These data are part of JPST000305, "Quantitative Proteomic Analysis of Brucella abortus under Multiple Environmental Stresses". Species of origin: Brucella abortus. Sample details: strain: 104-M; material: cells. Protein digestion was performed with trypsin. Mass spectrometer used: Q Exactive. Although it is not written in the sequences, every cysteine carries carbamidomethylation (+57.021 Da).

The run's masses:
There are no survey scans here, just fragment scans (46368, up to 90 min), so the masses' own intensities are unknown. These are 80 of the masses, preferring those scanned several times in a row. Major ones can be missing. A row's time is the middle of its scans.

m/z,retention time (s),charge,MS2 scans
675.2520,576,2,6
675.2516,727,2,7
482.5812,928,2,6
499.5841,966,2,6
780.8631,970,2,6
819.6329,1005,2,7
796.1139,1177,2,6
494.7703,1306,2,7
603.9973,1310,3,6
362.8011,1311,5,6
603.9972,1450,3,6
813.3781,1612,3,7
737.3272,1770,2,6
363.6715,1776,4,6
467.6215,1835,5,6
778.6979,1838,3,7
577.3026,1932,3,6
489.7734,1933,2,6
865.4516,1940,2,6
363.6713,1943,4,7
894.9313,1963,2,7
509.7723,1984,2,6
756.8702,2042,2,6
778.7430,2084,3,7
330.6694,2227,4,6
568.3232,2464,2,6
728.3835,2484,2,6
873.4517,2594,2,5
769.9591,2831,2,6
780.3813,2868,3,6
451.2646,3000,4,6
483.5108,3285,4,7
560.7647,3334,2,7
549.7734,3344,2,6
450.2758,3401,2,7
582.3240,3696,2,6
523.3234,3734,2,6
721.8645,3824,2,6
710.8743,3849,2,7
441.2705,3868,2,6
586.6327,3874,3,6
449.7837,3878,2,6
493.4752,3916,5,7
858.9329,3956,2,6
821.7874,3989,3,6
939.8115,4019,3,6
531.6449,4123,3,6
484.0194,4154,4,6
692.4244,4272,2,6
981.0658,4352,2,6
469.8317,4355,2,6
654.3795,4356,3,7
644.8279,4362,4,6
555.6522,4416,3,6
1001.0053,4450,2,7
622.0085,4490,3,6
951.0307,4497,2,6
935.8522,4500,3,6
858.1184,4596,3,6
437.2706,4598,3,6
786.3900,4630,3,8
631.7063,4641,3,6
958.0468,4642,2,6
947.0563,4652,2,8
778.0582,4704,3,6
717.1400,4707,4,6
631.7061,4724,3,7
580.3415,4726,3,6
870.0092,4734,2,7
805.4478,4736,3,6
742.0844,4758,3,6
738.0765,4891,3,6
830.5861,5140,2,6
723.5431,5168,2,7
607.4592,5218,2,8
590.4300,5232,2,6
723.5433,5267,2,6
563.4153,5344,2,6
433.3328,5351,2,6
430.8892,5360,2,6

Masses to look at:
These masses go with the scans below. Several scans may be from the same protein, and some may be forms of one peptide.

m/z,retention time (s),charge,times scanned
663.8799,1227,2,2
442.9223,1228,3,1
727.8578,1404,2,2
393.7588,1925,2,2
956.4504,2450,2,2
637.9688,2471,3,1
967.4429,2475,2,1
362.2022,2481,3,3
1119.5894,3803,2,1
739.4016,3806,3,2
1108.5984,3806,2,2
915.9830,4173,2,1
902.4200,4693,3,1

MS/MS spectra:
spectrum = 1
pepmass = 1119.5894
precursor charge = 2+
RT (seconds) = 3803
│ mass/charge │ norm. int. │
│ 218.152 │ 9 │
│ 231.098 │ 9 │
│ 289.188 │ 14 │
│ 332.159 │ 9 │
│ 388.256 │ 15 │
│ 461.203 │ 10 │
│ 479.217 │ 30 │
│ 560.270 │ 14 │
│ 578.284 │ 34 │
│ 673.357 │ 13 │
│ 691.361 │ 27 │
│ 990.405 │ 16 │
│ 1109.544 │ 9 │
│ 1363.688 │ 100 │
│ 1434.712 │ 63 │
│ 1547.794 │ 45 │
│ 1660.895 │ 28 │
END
Sequence: TFTEVIIAPDATEGAQAIVAAK + a sodium ion in place of a proton (+21.982 Da) (site open)
Posterior probability: 40%
Other contenders: none of these (confidence 60%)
From: Bifunctional purine biosynthesis protein PurH (purH, Q57B71), if the peptide is right
Fragment annotation: 218.152 -> y2, 289.188 -> y3, 388.256 -> y4, 1363.688 -> y14, 1434.712 -> y15, 1547.794 -> y16, 1660.895 -> y17, 479.217 -> b4, 578.284 -> b5, 691.361 -> b6, 1109.544 -> b10, 332.159 -> b3-H2O, 461.203 -> b4-H2O, 560.270 -> b5-H2O, 673.357 -> b6-H2O, 231.098 -> int. TE

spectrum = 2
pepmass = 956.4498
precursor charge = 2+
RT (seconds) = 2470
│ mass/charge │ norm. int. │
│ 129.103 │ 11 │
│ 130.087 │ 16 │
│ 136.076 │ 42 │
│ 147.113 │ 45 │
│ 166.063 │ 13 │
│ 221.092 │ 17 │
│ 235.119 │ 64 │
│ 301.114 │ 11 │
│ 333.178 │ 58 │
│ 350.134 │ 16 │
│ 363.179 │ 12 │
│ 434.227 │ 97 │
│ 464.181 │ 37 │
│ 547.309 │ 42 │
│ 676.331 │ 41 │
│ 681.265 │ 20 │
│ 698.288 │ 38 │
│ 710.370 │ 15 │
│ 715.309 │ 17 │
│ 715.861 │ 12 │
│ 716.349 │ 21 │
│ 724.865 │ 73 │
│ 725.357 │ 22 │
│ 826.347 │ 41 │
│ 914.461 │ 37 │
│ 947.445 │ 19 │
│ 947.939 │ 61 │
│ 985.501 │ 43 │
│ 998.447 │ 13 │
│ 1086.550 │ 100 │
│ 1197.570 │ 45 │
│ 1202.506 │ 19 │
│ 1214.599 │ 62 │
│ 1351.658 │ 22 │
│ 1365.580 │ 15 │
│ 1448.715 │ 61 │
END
Sequence: YGENPHQTAGFYLTGEK
Posterior probability: 99%
From: Bifunctional purine biosynthesis protein PurH (purH, Q57B71)
Fragment annotation: 147.113 -> y1, 333.178 -> y3, 434.227 -> y4, 547.309 -> y5, 710.370 -> y6, 914.461 -> y8, 985.501 -> y9, 1086.550 -> y10, 1214.599 -> y11, 1351.658 -> y12, 676.331 -> y12++, 1448.715 -> y13, 724.865 -> y13++, 221.092 -> b2, 350.134 -> b3, 464.181 -> b4, 698.288 -> b6, 826.347 -> b7, 998.447 -> b9, 1202.506 -> b11, 1365.580 -> b12, 129.103 -> y1-H2O, 130.087 -> y1-NH3, 1197.570 -> y11-NH3, 715.861 -> y13-H2O++, 716.349 -> y13-NH3++, 681.265 -> b6-NH3, 947.445 -> prec-H2O++, 947.939 -> prec-NH3++, 235.119 -> int. PH, 301.114 -> int. GEN, 363.179 -> int. PHQ, 136.076 -> immonium Y

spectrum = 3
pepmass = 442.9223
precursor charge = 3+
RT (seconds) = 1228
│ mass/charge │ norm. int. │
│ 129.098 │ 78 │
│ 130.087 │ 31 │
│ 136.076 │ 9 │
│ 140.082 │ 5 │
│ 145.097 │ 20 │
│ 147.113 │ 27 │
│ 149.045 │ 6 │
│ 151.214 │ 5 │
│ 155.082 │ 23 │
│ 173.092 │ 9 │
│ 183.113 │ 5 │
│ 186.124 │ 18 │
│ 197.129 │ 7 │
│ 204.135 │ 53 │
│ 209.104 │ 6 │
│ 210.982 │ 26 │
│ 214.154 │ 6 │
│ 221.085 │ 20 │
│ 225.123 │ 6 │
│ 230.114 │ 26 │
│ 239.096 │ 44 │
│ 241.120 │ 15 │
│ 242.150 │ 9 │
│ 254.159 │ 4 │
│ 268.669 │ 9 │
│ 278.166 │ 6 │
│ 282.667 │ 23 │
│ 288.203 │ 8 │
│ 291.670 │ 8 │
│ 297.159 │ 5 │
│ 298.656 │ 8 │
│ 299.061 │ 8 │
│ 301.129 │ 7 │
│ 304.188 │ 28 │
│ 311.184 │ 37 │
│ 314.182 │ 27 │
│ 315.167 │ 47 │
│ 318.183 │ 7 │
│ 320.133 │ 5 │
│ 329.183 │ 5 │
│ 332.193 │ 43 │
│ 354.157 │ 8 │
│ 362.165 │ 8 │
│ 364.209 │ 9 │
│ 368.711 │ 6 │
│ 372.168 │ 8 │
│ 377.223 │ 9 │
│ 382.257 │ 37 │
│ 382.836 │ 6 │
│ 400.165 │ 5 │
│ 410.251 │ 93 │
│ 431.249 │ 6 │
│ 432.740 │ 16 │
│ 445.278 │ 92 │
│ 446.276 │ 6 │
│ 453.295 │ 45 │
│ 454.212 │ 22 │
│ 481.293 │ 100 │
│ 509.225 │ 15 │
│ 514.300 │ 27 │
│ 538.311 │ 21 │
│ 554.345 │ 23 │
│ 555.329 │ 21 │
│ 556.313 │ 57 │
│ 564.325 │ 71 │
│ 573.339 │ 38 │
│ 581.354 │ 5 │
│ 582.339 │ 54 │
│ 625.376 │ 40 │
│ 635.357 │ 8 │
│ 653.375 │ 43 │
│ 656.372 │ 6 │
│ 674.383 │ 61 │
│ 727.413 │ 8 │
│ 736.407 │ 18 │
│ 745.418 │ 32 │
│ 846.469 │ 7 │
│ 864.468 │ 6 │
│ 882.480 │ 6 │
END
Sequence: RPGVATATQLQGK
Posterior probability: 99%
From: Bifunctional purine biosynthesis protein PurH (purH, Q57B71)
Fragment annotation: 147.113 -> y1, 204.135 -> y2, 332.193 -> y3, 445.278 -> y4, 573.339 -> y5, 674.383 -> y6, 745.418 -> y7, 846.469 -> y8, 254.159 -> b2, 311.184 -> b3, 410.251 -> b4, 481.293 -> b5, 582.339 -> b6, 291.670 -> b6++, 653.375 -> b7, 882.480 -> b9, 130.087 -> y1-NH3, 186.124 -> y2-H2O, 314.182 -> y3-H2O, 315.167 -> y3-NH3, 556.313 -> y5-NH3, 656.372 -> y6-H2O, 329.183 -> y6-NH3++, 727.413 -> y7-H2O, 364.209 -> y7-H2O++, 564.325 -> b6-H2O, 282.667 -> b6-H2O++, 635.357 -> b7-H2O, 318.183 -> b7-H2O++, 736.407 -> b8-H2O, 368.711 -> b8-H2O++, 864.468 -> b9-H2O, 432.740 -> b9-H2O++, 382.257 -> a4, 453.295 -> a5, 554.345 -> a6, 625.376 -> a7, 145.097 -> int. AT-CO, 155.082 -> int. PG, 173.092 -> int. AT, 214.154 -> int. QL-CO, 230.114 -> int. TQ, 242.150 -> int. QL

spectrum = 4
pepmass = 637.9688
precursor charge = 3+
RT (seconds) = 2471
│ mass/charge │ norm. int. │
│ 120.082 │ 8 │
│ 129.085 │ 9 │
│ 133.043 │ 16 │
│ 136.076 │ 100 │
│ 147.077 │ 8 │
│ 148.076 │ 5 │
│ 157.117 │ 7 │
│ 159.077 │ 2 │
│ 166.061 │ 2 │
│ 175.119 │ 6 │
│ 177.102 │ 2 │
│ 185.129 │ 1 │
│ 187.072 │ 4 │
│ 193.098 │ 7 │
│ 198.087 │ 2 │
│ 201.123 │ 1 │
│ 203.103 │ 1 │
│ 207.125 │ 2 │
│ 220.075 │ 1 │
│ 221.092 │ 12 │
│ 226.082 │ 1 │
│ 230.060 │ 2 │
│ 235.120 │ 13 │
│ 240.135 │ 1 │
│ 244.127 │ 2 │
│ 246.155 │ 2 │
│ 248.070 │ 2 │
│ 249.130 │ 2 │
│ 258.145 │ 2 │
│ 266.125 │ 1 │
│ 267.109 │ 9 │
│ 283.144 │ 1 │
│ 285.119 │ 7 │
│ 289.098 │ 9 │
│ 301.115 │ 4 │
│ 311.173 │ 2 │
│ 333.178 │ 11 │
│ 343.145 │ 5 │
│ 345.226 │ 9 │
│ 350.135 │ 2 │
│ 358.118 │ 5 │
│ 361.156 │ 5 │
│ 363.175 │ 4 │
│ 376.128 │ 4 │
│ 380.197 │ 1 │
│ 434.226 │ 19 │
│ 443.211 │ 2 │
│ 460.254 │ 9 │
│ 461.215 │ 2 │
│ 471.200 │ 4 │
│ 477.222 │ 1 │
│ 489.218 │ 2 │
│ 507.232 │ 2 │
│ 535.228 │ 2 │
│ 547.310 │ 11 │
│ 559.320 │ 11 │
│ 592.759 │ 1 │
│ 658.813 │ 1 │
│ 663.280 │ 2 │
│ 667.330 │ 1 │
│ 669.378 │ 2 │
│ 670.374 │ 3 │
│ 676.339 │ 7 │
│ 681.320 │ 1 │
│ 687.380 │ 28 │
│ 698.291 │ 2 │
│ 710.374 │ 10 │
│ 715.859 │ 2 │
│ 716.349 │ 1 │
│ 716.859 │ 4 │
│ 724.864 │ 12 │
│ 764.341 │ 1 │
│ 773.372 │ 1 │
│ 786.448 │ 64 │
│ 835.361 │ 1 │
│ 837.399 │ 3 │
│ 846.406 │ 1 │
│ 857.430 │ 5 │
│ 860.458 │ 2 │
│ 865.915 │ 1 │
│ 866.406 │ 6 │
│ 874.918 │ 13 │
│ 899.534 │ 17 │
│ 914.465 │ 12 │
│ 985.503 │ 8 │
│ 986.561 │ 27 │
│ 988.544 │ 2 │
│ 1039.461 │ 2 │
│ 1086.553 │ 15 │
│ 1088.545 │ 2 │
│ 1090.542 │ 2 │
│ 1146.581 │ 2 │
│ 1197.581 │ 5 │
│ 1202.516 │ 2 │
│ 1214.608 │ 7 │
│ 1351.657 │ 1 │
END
Same neutral mass as scan 2, at another charge and at about the same time. Shared peaks include that scan's y6, y8, y9, y10, y11, y12, y12++ and y13++.
Sequence: YGENPHQTAGFYLTGEK
Posterior probability: 99%
From: Bifunctional purine biosynthesis protein PurH (purH, Q57B71)
Fragment annotation: 333.178 -> y3, 434.226 -> y4, 547.310 -> y5, 710.374 -> y6, 914.465 -> y8, 985.503 -> y9, 1086.553 -> y10, 1214.608 -> y11, 1351.657 -> y12, 676.339 -> y12++, 724.864 -> y13++, 846.406 -> y15++, 874.918 -> y16++, 221.092 -> b2, 350.135 -> b3, 698.291 -> b6, 1202.516 -> b11, 258.145 -> y2-H2O, 1197.581 -> y11-NH3, 667.330 -> y12-H2O++, 715.859 -> y13-H2O++, 716.349 -> y13-NH3++, 773.372 -> y14-NH3++, 837.399 -> y15-H2O++, 865.915 -> y16-H2O++, 866.406 -> y16-NH3++, 592.759 -> b11-H2O++, 193.098 -> a2, 159.077 -> int. TG, 187.072 -> int. GE, 207.125 -> int. PH-CO, 235.120 -> int. PH, 266.125 -> int. HQ, 301.115 -> int. GEN, 477.222 -> int. NPHQ, 120.082 -> immonium F, 136.076 -> immonium Y

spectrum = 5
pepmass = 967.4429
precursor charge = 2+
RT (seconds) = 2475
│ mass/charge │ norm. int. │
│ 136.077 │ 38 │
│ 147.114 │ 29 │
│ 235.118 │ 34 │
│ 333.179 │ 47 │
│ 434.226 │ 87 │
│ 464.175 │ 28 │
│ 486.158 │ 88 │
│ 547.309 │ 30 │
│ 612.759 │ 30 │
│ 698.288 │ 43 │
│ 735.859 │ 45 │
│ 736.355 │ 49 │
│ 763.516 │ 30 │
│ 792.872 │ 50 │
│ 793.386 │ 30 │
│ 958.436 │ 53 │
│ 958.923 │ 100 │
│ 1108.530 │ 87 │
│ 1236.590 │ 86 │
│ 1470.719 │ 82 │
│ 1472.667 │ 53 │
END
Sequence: no peptide assigned

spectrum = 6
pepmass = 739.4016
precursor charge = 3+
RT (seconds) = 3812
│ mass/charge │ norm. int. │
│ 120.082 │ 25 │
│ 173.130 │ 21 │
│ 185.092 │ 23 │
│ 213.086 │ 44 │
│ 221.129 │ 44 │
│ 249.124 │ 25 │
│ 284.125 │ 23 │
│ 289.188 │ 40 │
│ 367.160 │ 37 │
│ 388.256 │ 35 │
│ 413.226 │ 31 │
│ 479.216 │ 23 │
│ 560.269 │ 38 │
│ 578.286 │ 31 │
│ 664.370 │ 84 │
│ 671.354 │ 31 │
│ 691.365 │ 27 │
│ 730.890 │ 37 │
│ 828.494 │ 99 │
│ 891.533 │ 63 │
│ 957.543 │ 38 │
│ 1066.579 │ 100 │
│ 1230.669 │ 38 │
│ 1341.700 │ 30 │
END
Sequence: TFTEVIIAPDATEGAQAIVAAK
Posterior probability: 90%
From: Bifunctional purine biosynthesis protein PurH (purH, Q57B71)
Fragment annotation: 289.188 -> y3, 388.256 -> y4, 828.494 -> y9, 957.543 -> y10, 1341.700 -> y14, 671.354 -> y14++, 249.124 -> b2, 479.216 -> b4, 578.286 -> b5, 691.365 -> b6, 560.269 -> b5-H2O, 221.129 -> a2, 185.092 -> int. PD-CO, 213.086 -> int. PD, 284.125 -> int. APD, 120.082 -> immonium F

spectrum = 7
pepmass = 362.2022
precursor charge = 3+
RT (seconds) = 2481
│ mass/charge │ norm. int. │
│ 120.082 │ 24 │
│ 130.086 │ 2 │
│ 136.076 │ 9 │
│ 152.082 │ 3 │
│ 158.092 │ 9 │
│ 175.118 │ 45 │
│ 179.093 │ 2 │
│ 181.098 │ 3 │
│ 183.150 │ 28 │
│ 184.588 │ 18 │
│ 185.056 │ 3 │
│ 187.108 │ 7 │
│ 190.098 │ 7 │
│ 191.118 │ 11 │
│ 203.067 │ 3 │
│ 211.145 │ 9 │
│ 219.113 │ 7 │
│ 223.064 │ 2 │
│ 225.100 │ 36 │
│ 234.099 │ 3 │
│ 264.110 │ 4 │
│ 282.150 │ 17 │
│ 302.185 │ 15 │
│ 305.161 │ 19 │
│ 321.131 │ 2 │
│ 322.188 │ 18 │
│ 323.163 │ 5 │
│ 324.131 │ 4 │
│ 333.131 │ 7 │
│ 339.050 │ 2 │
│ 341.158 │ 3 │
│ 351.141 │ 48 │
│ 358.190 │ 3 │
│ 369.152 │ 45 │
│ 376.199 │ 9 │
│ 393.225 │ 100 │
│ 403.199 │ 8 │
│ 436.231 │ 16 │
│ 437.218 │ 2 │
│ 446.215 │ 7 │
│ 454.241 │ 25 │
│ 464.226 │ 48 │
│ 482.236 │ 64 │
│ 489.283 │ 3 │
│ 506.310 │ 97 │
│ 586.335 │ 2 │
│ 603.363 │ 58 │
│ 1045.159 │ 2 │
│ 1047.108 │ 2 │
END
Sequence: HSGSLPLAFR
Posterior probability: 99%
From: Bifunctional purine biosynthesis protein PurH (purH, Q57B71)
Fragment annotation: 175.118 -> y1, 322.188 -> y2, 393.225 -> y3, 506.310 -> y4, 603.363 -> y5, 302.185 -> y5++, 225.100 -> b2, 369.152 -> b4, 482.236 -> b5, 158.092 -> y1-NH3, 305.161 -> y2-NH3, 376.199 -> y3-NH3, 489.283 -> y4-NH3, 586.335 -> y5-NH3, 264.110 -> b3-H2O, 351.141 -> b4-H2O, 464.226 -> b5-H2O, 341.158 -> a4, 454.241 -> a5, 183.150 -> int. LP-CO, 191.118 -> int. AF-CO, 211.145 -> int. LP, 219.113 -> int. AF, 120.082 -> immonium F

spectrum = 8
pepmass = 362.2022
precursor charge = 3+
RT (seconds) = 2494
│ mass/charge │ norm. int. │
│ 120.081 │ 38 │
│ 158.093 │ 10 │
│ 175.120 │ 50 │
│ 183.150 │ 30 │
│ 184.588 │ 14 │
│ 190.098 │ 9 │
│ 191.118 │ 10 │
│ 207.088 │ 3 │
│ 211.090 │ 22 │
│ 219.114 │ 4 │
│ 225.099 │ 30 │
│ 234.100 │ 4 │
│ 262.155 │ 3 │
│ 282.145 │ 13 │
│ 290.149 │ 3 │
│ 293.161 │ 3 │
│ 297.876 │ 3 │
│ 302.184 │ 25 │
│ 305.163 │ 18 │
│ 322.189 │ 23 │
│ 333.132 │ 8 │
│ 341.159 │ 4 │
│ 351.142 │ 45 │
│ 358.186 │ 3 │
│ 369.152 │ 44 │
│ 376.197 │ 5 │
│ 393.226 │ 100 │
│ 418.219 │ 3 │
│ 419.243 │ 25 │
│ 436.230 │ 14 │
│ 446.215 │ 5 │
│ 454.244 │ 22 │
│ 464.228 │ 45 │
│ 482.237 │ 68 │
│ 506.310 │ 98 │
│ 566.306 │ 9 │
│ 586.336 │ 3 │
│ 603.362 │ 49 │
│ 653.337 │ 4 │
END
The same precursor as scan 7 and at about the same time. Recurring here: scan 7's b4, b5, y1, y2, y3, y4, y5 and y5++.
Sequence: HSGSLPLAFR
Posterior probability: 99%
From: Bifunctional purine biosynthesis protein PurH (purH, Q57B71)
Fragment annotation: 175.120 -> y1, 322.189 -> y2, 393.226 -> y3, 506.310 -> y4, 603.362 -> y5, 302.184 -> y5++, 225.099 -> b2, 369.152 -> b4, 482.237 -> b5, 290.149 -> b6++, 158.093 -> y1-NH3, 305.163 -> y2-NH3, 376.197 -> y3-NH3, 586.336 -> y5-NH3, 207.088 -> b2-H2O, 351.142 -> b4-H2O, 464.228 -> b5-H2O, 341.159 -> a4, 454.244 -> a5, 191.118 -> int. AF-CO, 219.114 -> int. AF, 120.081 -> immonium F

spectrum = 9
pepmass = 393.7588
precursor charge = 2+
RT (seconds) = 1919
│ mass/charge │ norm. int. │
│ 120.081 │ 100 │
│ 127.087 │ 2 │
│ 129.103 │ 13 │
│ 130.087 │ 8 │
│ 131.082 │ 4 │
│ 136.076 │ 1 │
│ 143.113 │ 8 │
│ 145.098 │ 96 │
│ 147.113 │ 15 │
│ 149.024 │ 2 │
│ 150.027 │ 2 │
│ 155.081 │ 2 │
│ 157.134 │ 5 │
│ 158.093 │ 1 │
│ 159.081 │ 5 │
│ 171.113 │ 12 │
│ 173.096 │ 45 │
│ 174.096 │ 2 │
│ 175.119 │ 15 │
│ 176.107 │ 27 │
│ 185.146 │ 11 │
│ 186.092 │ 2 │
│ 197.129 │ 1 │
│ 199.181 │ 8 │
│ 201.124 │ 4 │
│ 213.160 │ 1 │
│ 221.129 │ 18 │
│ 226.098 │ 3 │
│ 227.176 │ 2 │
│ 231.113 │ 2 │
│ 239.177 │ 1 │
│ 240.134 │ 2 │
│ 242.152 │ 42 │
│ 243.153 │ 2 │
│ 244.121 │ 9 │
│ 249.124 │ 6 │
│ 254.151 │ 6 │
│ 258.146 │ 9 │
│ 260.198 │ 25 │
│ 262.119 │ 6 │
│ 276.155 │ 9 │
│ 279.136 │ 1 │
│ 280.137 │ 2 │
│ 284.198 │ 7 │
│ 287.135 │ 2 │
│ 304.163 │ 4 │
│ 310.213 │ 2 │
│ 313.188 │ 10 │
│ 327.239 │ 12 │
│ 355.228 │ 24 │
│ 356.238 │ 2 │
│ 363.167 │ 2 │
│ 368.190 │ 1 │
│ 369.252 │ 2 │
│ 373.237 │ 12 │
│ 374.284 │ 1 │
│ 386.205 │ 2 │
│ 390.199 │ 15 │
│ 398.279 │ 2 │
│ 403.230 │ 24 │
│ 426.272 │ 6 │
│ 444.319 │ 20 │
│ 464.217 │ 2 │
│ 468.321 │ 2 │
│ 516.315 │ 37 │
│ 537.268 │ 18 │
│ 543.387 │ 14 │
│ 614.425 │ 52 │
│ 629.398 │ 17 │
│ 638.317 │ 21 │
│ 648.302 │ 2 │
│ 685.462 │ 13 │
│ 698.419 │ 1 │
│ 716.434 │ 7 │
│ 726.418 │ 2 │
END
Sequence: TAAVAIIK
Posterior probability: 99%
From: Bifunctional purine biosynthesis protein PurH (purH, Q57B71)
Fragment annotation: 147.113 -> y1, 260.198 -> y2, 444.319 -> y4, 543.387 -> y5, 614.425 -> y6, 685.462 -> y7, 129.103 -> y1-H2O, 130.087 -> y1-NH3, 155.081 -> b2-H2O, 145.098 -> a2, 242.152 -> int. AAV, 284.198 -> int. VAI, 313.188 -> int. AAVA

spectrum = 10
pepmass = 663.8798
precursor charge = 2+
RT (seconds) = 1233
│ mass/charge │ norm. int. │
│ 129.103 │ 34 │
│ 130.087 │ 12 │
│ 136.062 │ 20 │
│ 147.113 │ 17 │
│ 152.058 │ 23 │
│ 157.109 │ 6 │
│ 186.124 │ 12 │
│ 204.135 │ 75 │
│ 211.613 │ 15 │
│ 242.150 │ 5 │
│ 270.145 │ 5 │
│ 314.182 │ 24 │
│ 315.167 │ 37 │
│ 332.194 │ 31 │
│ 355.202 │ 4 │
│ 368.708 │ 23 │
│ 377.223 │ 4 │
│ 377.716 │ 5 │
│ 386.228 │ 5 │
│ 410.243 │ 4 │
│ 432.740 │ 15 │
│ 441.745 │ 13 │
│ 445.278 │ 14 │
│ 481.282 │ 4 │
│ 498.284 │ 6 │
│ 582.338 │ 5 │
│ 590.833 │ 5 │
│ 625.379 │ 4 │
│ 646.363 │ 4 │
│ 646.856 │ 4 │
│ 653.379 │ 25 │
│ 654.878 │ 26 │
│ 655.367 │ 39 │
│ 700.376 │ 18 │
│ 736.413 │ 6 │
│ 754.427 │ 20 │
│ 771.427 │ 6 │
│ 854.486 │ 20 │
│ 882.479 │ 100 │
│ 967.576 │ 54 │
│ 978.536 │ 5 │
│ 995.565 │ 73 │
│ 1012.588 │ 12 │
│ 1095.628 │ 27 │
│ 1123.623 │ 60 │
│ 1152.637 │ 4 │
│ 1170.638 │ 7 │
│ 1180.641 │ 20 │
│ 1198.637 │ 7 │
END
Same neutral mass as scan 3, at another charge and at about the same time. Shared peaks include that scan's b5, b6, b7, b9, y1, y2, y3 and y4.
Sequence: RPGVATATQLQGK
Posterior probability: 99%
From: Bifunctional purine biosynthesis protein PurH (purH, Q57B71)
Fragment annotation: 147.113 -> y1, 204.135 -> y2, 332.194 -> y3, 445.278 -> y4, 1170.638 -> y12, 481.282 -> b5, 582.338 -> b6, 653.379 -> b7, 754.427 -> b8, 377.716 -> b8++, 882.479 -> b9, 441.745 -> b9++, 995.565 -> b10, 498.284 -> b10++, 1123.623 -> b11, 1180.641 -> b12, 590.833 -> b12++, 129.103 -> y1-H2O, 130.087 -> y1-NH3, 186.124 -> y2-H2O, 314.182 -> y3-H2O, 315.167 -> y3-NH3, 1152.637 -> y12-H2O, 736.413 -> b8-H2O, 368.708 -> b8-H2O++, 432.740 -> b9-H2O++, 978.536 -> b10-NH3, 625.379 -> a7, 854.486 -> a9, 967.576 -> a10, 1095.628 -> a11, 654.878 -> prec-H2O++, 655.367 -> prec-NH3++, 242.150 -> int. QL

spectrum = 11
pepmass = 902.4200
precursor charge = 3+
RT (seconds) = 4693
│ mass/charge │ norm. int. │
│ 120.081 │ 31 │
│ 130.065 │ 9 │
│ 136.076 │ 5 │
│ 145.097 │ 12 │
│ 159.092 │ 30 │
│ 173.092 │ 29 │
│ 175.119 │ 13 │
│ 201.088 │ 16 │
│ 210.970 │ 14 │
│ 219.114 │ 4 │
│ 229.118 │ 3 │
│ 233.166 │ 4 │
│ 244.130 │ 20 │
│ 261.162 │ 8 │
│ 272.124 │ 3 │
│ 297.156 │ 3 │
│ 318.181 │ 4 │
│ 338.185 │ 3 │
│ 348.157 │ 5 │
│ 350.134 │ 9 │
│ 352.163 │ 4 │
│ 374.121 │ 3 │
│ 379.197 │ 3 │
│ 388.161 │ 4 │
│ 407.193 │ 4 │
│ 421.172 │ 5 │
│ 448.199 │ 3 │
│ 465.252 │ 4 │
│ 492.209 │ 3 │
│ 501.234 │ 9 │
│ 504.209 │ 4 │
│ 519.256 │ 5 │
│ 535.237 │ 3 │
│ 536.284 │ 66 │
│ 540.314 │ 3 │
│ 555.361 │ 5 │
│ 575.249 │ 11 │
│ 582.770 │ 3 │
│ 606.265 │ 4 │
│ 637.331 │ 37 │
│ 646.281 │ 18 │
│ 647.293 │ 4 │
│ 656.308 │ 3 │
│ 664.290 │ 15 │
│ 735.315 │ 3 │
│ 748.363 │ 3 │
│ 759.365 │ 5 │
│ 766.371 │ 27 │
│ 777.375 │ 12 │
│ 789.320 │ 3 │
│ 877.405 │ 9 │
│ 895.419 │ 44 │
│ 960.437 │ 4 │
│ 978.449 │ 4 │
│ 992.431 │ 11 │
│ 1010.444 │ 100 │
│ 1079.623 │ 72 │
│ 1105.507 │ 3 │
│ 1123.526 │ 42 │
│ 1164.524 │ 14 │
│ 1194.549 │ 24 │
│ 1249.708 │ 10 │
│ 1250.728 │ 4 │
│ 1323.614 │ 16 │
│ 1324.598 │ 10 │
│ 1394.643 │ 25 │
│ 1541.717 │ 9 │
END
Sequence: TAAYDAAISNWFAEAIDEETPTYR
Posterior probability: 99%
From: Bifunctional purine biosynthesis protein PurH (purH, Q57B71)
Fragment annotation: 175.119 -> y1, 338.185 -> y2, 536.284 -> y4, 637.331 -> y5, 766.371 -> y6, 895.419 -> y7, 1010.444 -> y8, 1123.526 -> y9, 1194.549 -> y10, 1323.614 -> y11, 1394.643 -> y12, 1541.717 -> y13, 173.092 -> b2, 244.130 -> b3, 407.193 -> b4, 664.290 -> b7, 777.375 -> b8, 978.449 -> b10, 1164.524 -> b11, 519.256 -> y4-NH3, 748.363 -> y6-H2O, 877.405 -> y7-H2O, 992.431 -> y8-H2O, 1105.507 -> y9-H2O, 504.209 -> b5-H2O, 575.249 -> b6-H2O, 646.281 -> b7-H2O, 759.365 -> b8-H2O, 960.437 -> b10-H2O, 145.097 -> a2, 379.197 -> a4, 201.088 -> int. AE, 219.114 -> int. FA, 229.118 -> int. ID, 272.124 -> int. AEA, 348.157 -> int. FAE, 350.134 -> int. AYD, 374.121 -> int. DEE, 388.161 -> int. SNW, 421.172 -> int. AAYD, 448.199 -> int. NWF, 120.081 -> immonium F, 136.076 -> immonium Y, 159.092 -> immonium W

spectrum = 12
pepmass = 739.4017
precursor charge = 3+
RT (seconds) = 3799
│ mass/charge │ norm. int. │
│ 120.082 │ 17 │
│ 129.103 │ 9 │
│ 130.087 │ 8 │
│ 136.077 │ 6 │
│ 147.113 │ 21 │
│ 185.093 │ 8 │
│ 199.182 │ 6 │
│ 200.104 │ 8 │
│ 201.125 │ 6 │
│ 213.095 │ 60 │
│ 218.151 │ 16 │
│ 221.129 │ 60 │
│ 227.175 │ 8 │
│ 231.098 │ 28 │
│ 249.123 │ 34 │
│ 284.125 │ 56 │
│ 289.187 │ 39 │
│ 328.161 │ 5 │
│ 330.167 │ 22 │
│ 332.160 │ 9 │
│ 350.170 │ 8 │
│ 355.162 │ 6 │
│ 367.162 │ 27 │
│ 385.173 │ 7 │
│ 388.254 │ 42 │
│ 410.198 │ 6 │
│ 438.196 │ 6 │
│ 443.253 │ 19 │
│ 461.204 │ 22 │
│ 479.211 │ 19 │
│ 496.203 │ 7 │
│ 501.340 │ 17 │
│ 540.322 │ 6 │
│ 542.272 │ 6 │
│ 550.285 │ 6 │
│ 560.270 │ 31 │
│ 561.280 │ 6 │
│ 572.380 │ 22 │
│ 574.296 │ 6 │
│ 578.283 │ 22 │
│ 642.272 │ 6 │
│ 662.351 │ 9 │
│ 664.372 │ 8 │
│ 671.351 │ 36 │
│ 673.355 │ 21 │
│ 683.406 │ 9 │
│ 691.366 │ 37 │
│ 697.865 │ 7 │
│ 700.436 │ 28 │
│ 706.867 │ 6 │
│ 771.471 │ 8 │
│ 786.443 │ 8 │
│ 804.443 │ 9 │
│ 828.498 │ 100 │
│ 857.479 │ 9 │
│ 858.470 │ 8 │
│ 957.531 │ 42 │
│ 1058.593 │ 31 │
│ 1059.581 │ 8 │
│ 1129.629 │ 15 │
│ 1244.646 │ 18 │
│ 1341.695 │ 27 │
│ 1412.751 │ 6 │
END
Same precursor as scan 6 and at about the same time. Shared peaks include scan 6's b5, b6, y3, y4, y9, y10, y14 and y14++.
Sequence: TFTEVIIAPDATEGAQAIVAAK
Posterior probability: 99%
From: Bifunctional purine biosynthesis protein PurH (purH, Q57B71)
Fragment annotation: 147.113 -> y1, 218.151 -> y2, 289.187 -> y3, 388.254 -> y4, 501.340 -> y5, 572.380 -> y6, 700.436 -> y7, 771.471 -> y8, 828.498 -> y9, 957.531 -> y10, 1058.593 -> y11, 1129.629 -> y12, 1244.646 -> y13, 1341.695 -> y14, 671.351 -> y14++, 1412.751 -> y15, 706.867 -> y15++, 249.123 -> b2, 350.170 -> b3, 479.211 -> b4, 578.283 -> b5, 691.366 -> b6, 804.443 -> b7, 129.103 -> y1-H2O, 130.087 -> y1-NH3, 201.125 -> y2-NH3, 683.406 -> y7-NH3, 662.351 -> y14-H2O++, 697.865 -> y15-H2O++, 332.160 -> b3-H2O, 461.204 -> b4-H2O, 560.270 -> b5-H2O, 673.355 -> b6-H2O, 786.443 -> b7-H2O, 857.479 -> b8-H2O, 221.129 -> a2, 550.285 -> a5, 199.182 -> int. II-CO, 200.104 -> int. AQ, 227.175 -> int. II, 231.098 -> int. TE, 284.125 -> int. APD, 328.161 -> int. GAQA, 330.167 -> int. TEV, 355.162 -> int. APDA, 385.173 -> int. PDAT, 443.253 -> int. TEVI, 120.082 -> immonium F

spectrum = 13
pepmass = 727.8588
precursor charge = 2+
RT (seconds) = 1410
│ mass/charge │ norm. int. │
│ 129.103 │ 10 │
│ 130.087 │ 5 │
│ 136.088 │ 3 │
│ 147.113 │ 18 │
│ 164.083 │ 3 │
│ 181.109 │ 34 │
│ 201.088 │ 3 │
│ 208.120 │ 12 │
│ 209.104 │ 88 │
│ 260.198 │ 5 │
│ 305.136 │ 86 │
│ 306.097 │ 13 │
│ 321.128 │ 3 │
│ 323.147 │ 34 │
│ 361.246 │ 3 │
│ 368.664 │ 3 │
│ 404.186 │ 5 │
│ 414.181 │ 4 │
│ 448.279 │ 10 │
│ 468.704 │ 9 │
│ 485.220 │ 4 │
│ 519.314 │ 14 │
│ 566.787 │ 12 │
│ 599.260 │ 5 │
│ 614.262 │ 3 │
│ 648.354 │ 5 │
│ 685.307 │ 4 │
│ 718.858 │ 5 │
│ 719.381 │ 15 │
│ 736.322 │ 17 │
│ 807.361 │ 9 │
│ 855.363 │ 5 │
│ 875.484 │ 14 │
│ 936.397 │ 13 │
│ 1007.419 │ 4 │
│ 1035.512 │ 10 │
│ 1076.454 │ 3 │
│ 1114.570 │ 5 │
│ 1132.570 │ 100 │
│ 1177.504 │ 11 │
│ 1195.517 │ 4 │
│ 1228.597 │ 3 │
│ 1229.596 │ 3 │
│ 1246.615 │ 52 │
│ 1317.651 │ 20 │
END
Sequence: HANPCGVAEASTIK
Posterior probability: 99%
From: Bifunctional purine biosynthesis protein PurH (purH, Q57B71)
Fragment annotation: 147.113 -> y1, 260.198 -> y2, 361.246 -> y3, 448.279 -> y4, 519.314 -> y5, 648.354 -> y6, 875.484 -> y9, 1035.512 -> y10, 1132.570 -> y11, 566.787 -> y11++, 1246.615 -> y12, 1317.651 -> y13, 209.104 -> b2, 323.147 -> b3, 736.322 -> b7, 368.664 -> b7++, 807.361 -> b8, 404.186 -> b8++, 936.397 -> b9, 468.704 -> b9++, 1195.517 -> b12, 129.103 -> y1-H2O, 130.087 -> y1-NH3, 1114.570 -> y11-H2O, 1228.597 -> y12-H2O, 1229.596 -> y12-NH3, 305.136 -> b3-H2O, 1076.454 -> b11-H2O, 1177.504 -> b12-H2O, 181.109 -> a2, 718.858 -> prec-H2O++, 201.088 -> int. AE, 414.181 -> int. PCGV, 485.220 -> int. PCGVA, 614.262 -> int. PCGVAE

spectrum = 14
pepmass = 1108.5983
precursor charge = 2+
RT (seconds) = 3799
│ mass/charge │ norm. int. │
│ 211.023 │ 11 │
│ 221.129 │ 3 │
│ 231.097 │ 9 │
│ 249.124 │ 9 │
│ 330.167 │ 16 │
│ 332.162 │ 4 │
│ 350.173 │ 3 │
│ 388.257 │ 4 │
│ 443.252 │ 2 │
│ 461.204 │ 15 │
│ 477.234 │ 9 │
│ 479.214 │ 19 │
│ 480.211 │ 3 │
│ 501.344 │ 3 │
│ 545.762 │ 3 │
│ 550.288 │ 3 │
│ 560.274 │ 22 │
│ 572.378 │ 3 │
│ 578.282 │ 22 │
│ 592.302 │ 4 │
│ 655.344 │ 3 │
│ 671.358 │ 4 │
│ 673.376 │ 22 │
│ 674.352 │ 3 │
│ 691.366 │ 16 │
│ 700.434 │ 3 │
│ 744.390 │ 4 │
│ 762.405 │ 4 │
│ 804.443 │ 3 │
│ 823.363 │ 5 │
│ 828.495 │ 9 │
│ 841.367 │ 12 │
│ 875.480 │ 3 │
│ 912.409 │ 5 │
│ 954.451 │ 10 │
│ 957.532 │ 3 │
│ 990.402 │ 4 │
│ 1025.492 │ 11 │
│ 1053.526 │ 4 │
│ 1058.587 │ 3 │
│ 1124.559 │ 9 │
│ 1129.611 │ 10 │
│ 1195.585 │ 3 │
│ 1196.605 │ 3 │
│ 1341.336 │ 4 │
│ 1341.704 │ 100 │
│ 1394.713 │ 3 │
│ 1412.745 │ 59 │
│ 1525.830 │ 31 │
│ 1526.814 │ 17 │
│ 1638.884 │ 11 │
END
Same neutral mass as scan 6, in a different charge state and at about the same time. The peaks in common include scan 6's b4, b5, b6, y4, y9, y10, y14 and y14++.
Sequence: TFTEVIIAPDATEGAQAIVAAK
Posterior probability: 99%
From: Bifunctional purine biosynthesis protein PurH (purH, Q57B71)
Fragment annotation: 388.257 -> y4, 501.344 -> y5, 572.378 -> y6, 700.434 -> y7, 828.495 -> y9, 957.532 -> y10, 1058.587 -> y11, 1129.611 -> y12, 1341.704 -> y14, 671.358 -> y14++, 1412.745 -> y15, 1525.830 -> y16, 1638.884 -> y17, 249.124 -> b2, 350.173 -> b3, 479.214 -> b4, 578.282 -> b5, 691.366 -> b6, 804.443 -> b7, 875.480 -> b8, 1394.713 -> y15-H2O, 332.162 -> b3-H2O, 461.204 -> b4-H2O, 560.274 -> b5-H2O, 221.129 -> a2, 550.288 -> a5, 231.097 -> int. TE, 330.167 -> int. TEV, 443.252 -> int. TEVI, 477.234 -> int. FTEV

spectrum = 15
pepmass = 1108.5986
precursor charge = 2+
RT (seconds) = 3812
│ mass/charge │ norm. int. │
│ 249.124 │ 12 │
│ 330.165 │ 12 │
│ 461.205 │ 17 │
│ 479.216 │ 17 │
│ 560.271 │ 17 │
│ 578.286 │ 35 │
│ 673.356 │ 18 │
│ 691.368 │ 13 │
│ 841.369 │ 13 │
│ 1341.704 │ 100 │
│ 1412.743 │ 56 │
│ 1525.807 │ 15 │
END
The same neutral mass as scan 6, in a different charge state and at about the same time. The peaks in common include scan 6's b2, b4, b5, b6 and y14.
Sequence: TFTEVIIAPDATEGAQAIVAAK
Posterior probability: 90%
From: Bifunctional purine biosynthesis protein PurH (purH, Q57B71)
Fragment annotation: 1341.704 -> y14, 1412.743 -> y15, 249.124 -> b2, 479.216 -> b4, 578.286 -> b5, 691.368 -> b6, 461.205 -> b4-H2O, 560.271 -> b5-H2O, 673.356 -> b6-H2O, 330.165 -> int. TEV

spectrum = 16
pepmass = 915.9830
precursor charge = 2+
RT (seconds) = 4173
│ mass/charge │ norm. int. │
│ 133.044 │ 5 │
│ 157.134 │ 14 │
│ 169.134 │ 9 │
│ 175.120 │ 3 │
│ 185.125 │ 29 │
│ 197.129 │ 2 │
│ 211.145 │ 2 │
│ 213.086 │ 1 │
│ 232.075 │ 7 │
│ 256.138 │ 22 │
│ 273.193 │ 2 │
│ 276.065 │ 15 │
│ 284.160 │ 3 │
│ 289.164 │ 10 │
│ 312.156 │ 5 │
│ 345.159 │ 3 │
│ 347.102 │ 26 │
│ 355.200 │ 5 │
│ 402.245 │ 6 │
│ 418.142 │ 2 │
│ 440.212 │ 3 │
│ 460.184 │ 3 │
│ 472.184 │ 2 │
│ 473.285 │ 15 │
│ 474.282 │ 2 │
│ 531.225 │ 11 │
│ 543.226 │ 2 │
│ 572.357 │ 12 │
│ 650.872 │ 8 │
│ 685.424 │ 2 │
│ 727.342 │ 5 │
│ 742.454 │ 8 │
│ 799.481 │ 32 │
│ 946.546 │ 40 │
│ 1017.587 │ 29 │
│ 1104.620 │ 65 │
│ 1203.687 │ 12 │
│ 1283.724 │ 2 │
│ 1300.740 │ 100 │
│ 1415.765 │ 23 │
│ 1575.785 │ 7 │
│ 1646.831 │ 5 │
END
Sequence: ALACDPVSAFGGIVALNR
Posterior probability: 99%
From: Bifunctional purine biosynthesis protein PurH (purH, Q57B71)
Fragment annotation: 175.120 -> y1, 289.164 -> y2, 402.245 -> y3, 473.285 -> y4, 572.357 -> y5, 742.454 -> y7, 799.481 -> y8, 946.546 -> y9, 1017.587 -> y10, 1104.620 -> y11, 1203.687 -> y12, 1300.740 -> y13, 650.872 -> y13++, 1415.765 -> y14, 1575.785 -> y15, 1646.831 -> y16, 185.125 -> b2, 531.225 -> b5, 727.342 -> b7, 1283.724 -> y13-NH3, 157.134 -> a2, 169.134 -> int. PV-CO, 197.129 -> int. PV, 213.086 -> int. DP, 232.075 -> int. AC, 276.065 -> int. CD, 284.160 -> int. PVS, 312.156 -> int. DPV, 345.159 -> int. LAC, 347.102 -> int. ACD, 355.200 -> int. PVSA, 460.184 -> int. LACD, 472.184 -> int. CDPV, 133.044 -> immonium C(cam)

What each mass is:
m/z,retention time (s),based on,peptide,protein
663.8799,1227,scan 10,RPGVATATQLQGK,purH
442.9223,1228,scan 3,RPGVATATQLQGK,purH
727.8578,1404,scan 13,HANPCGVAEASTIK,purH
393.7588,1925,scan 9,TAAVAIIK,purH
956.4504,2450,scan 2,YGENPHQTAGFYLTGEK,purH
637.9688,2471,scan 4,YGENPHQTAGFYLTGEK,purH
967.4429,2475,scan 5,no label,-
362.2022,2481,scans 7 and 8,HSGSLPLAFR,purH
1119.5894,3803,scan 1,"TFTEVIIAPDATEGAQAIVAAK plus a sodium ion in place of a proton (+21.982 Da), site not determined (only a guess)","purH, if the peptide is right"
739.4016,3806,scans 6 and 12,TFTEVIIAPDATEGAQAIVAAK,purH
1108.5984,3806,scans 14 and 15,TFTEVIIAPDATEGAQAIVAAK,purH
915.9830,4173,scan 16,ALACDPVSAFGGIVALNR,purH
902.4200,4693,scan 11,TAAYDAAISNWFAEAIDEETPTYR,purH

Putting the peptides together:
- Scans 2, 3, 4, 6, 7, 8, 9, 10, 11, 12, 13, 14, 15 and 16: 8 peptides of Bifunctional purine biosynthesis protein PurH (purH, Q57B71). These scans cover residues 173-182, 193-216, 228-257, 282-303, 309-326 and 339-360 of its 538 residues. Scan 1 may belong here too.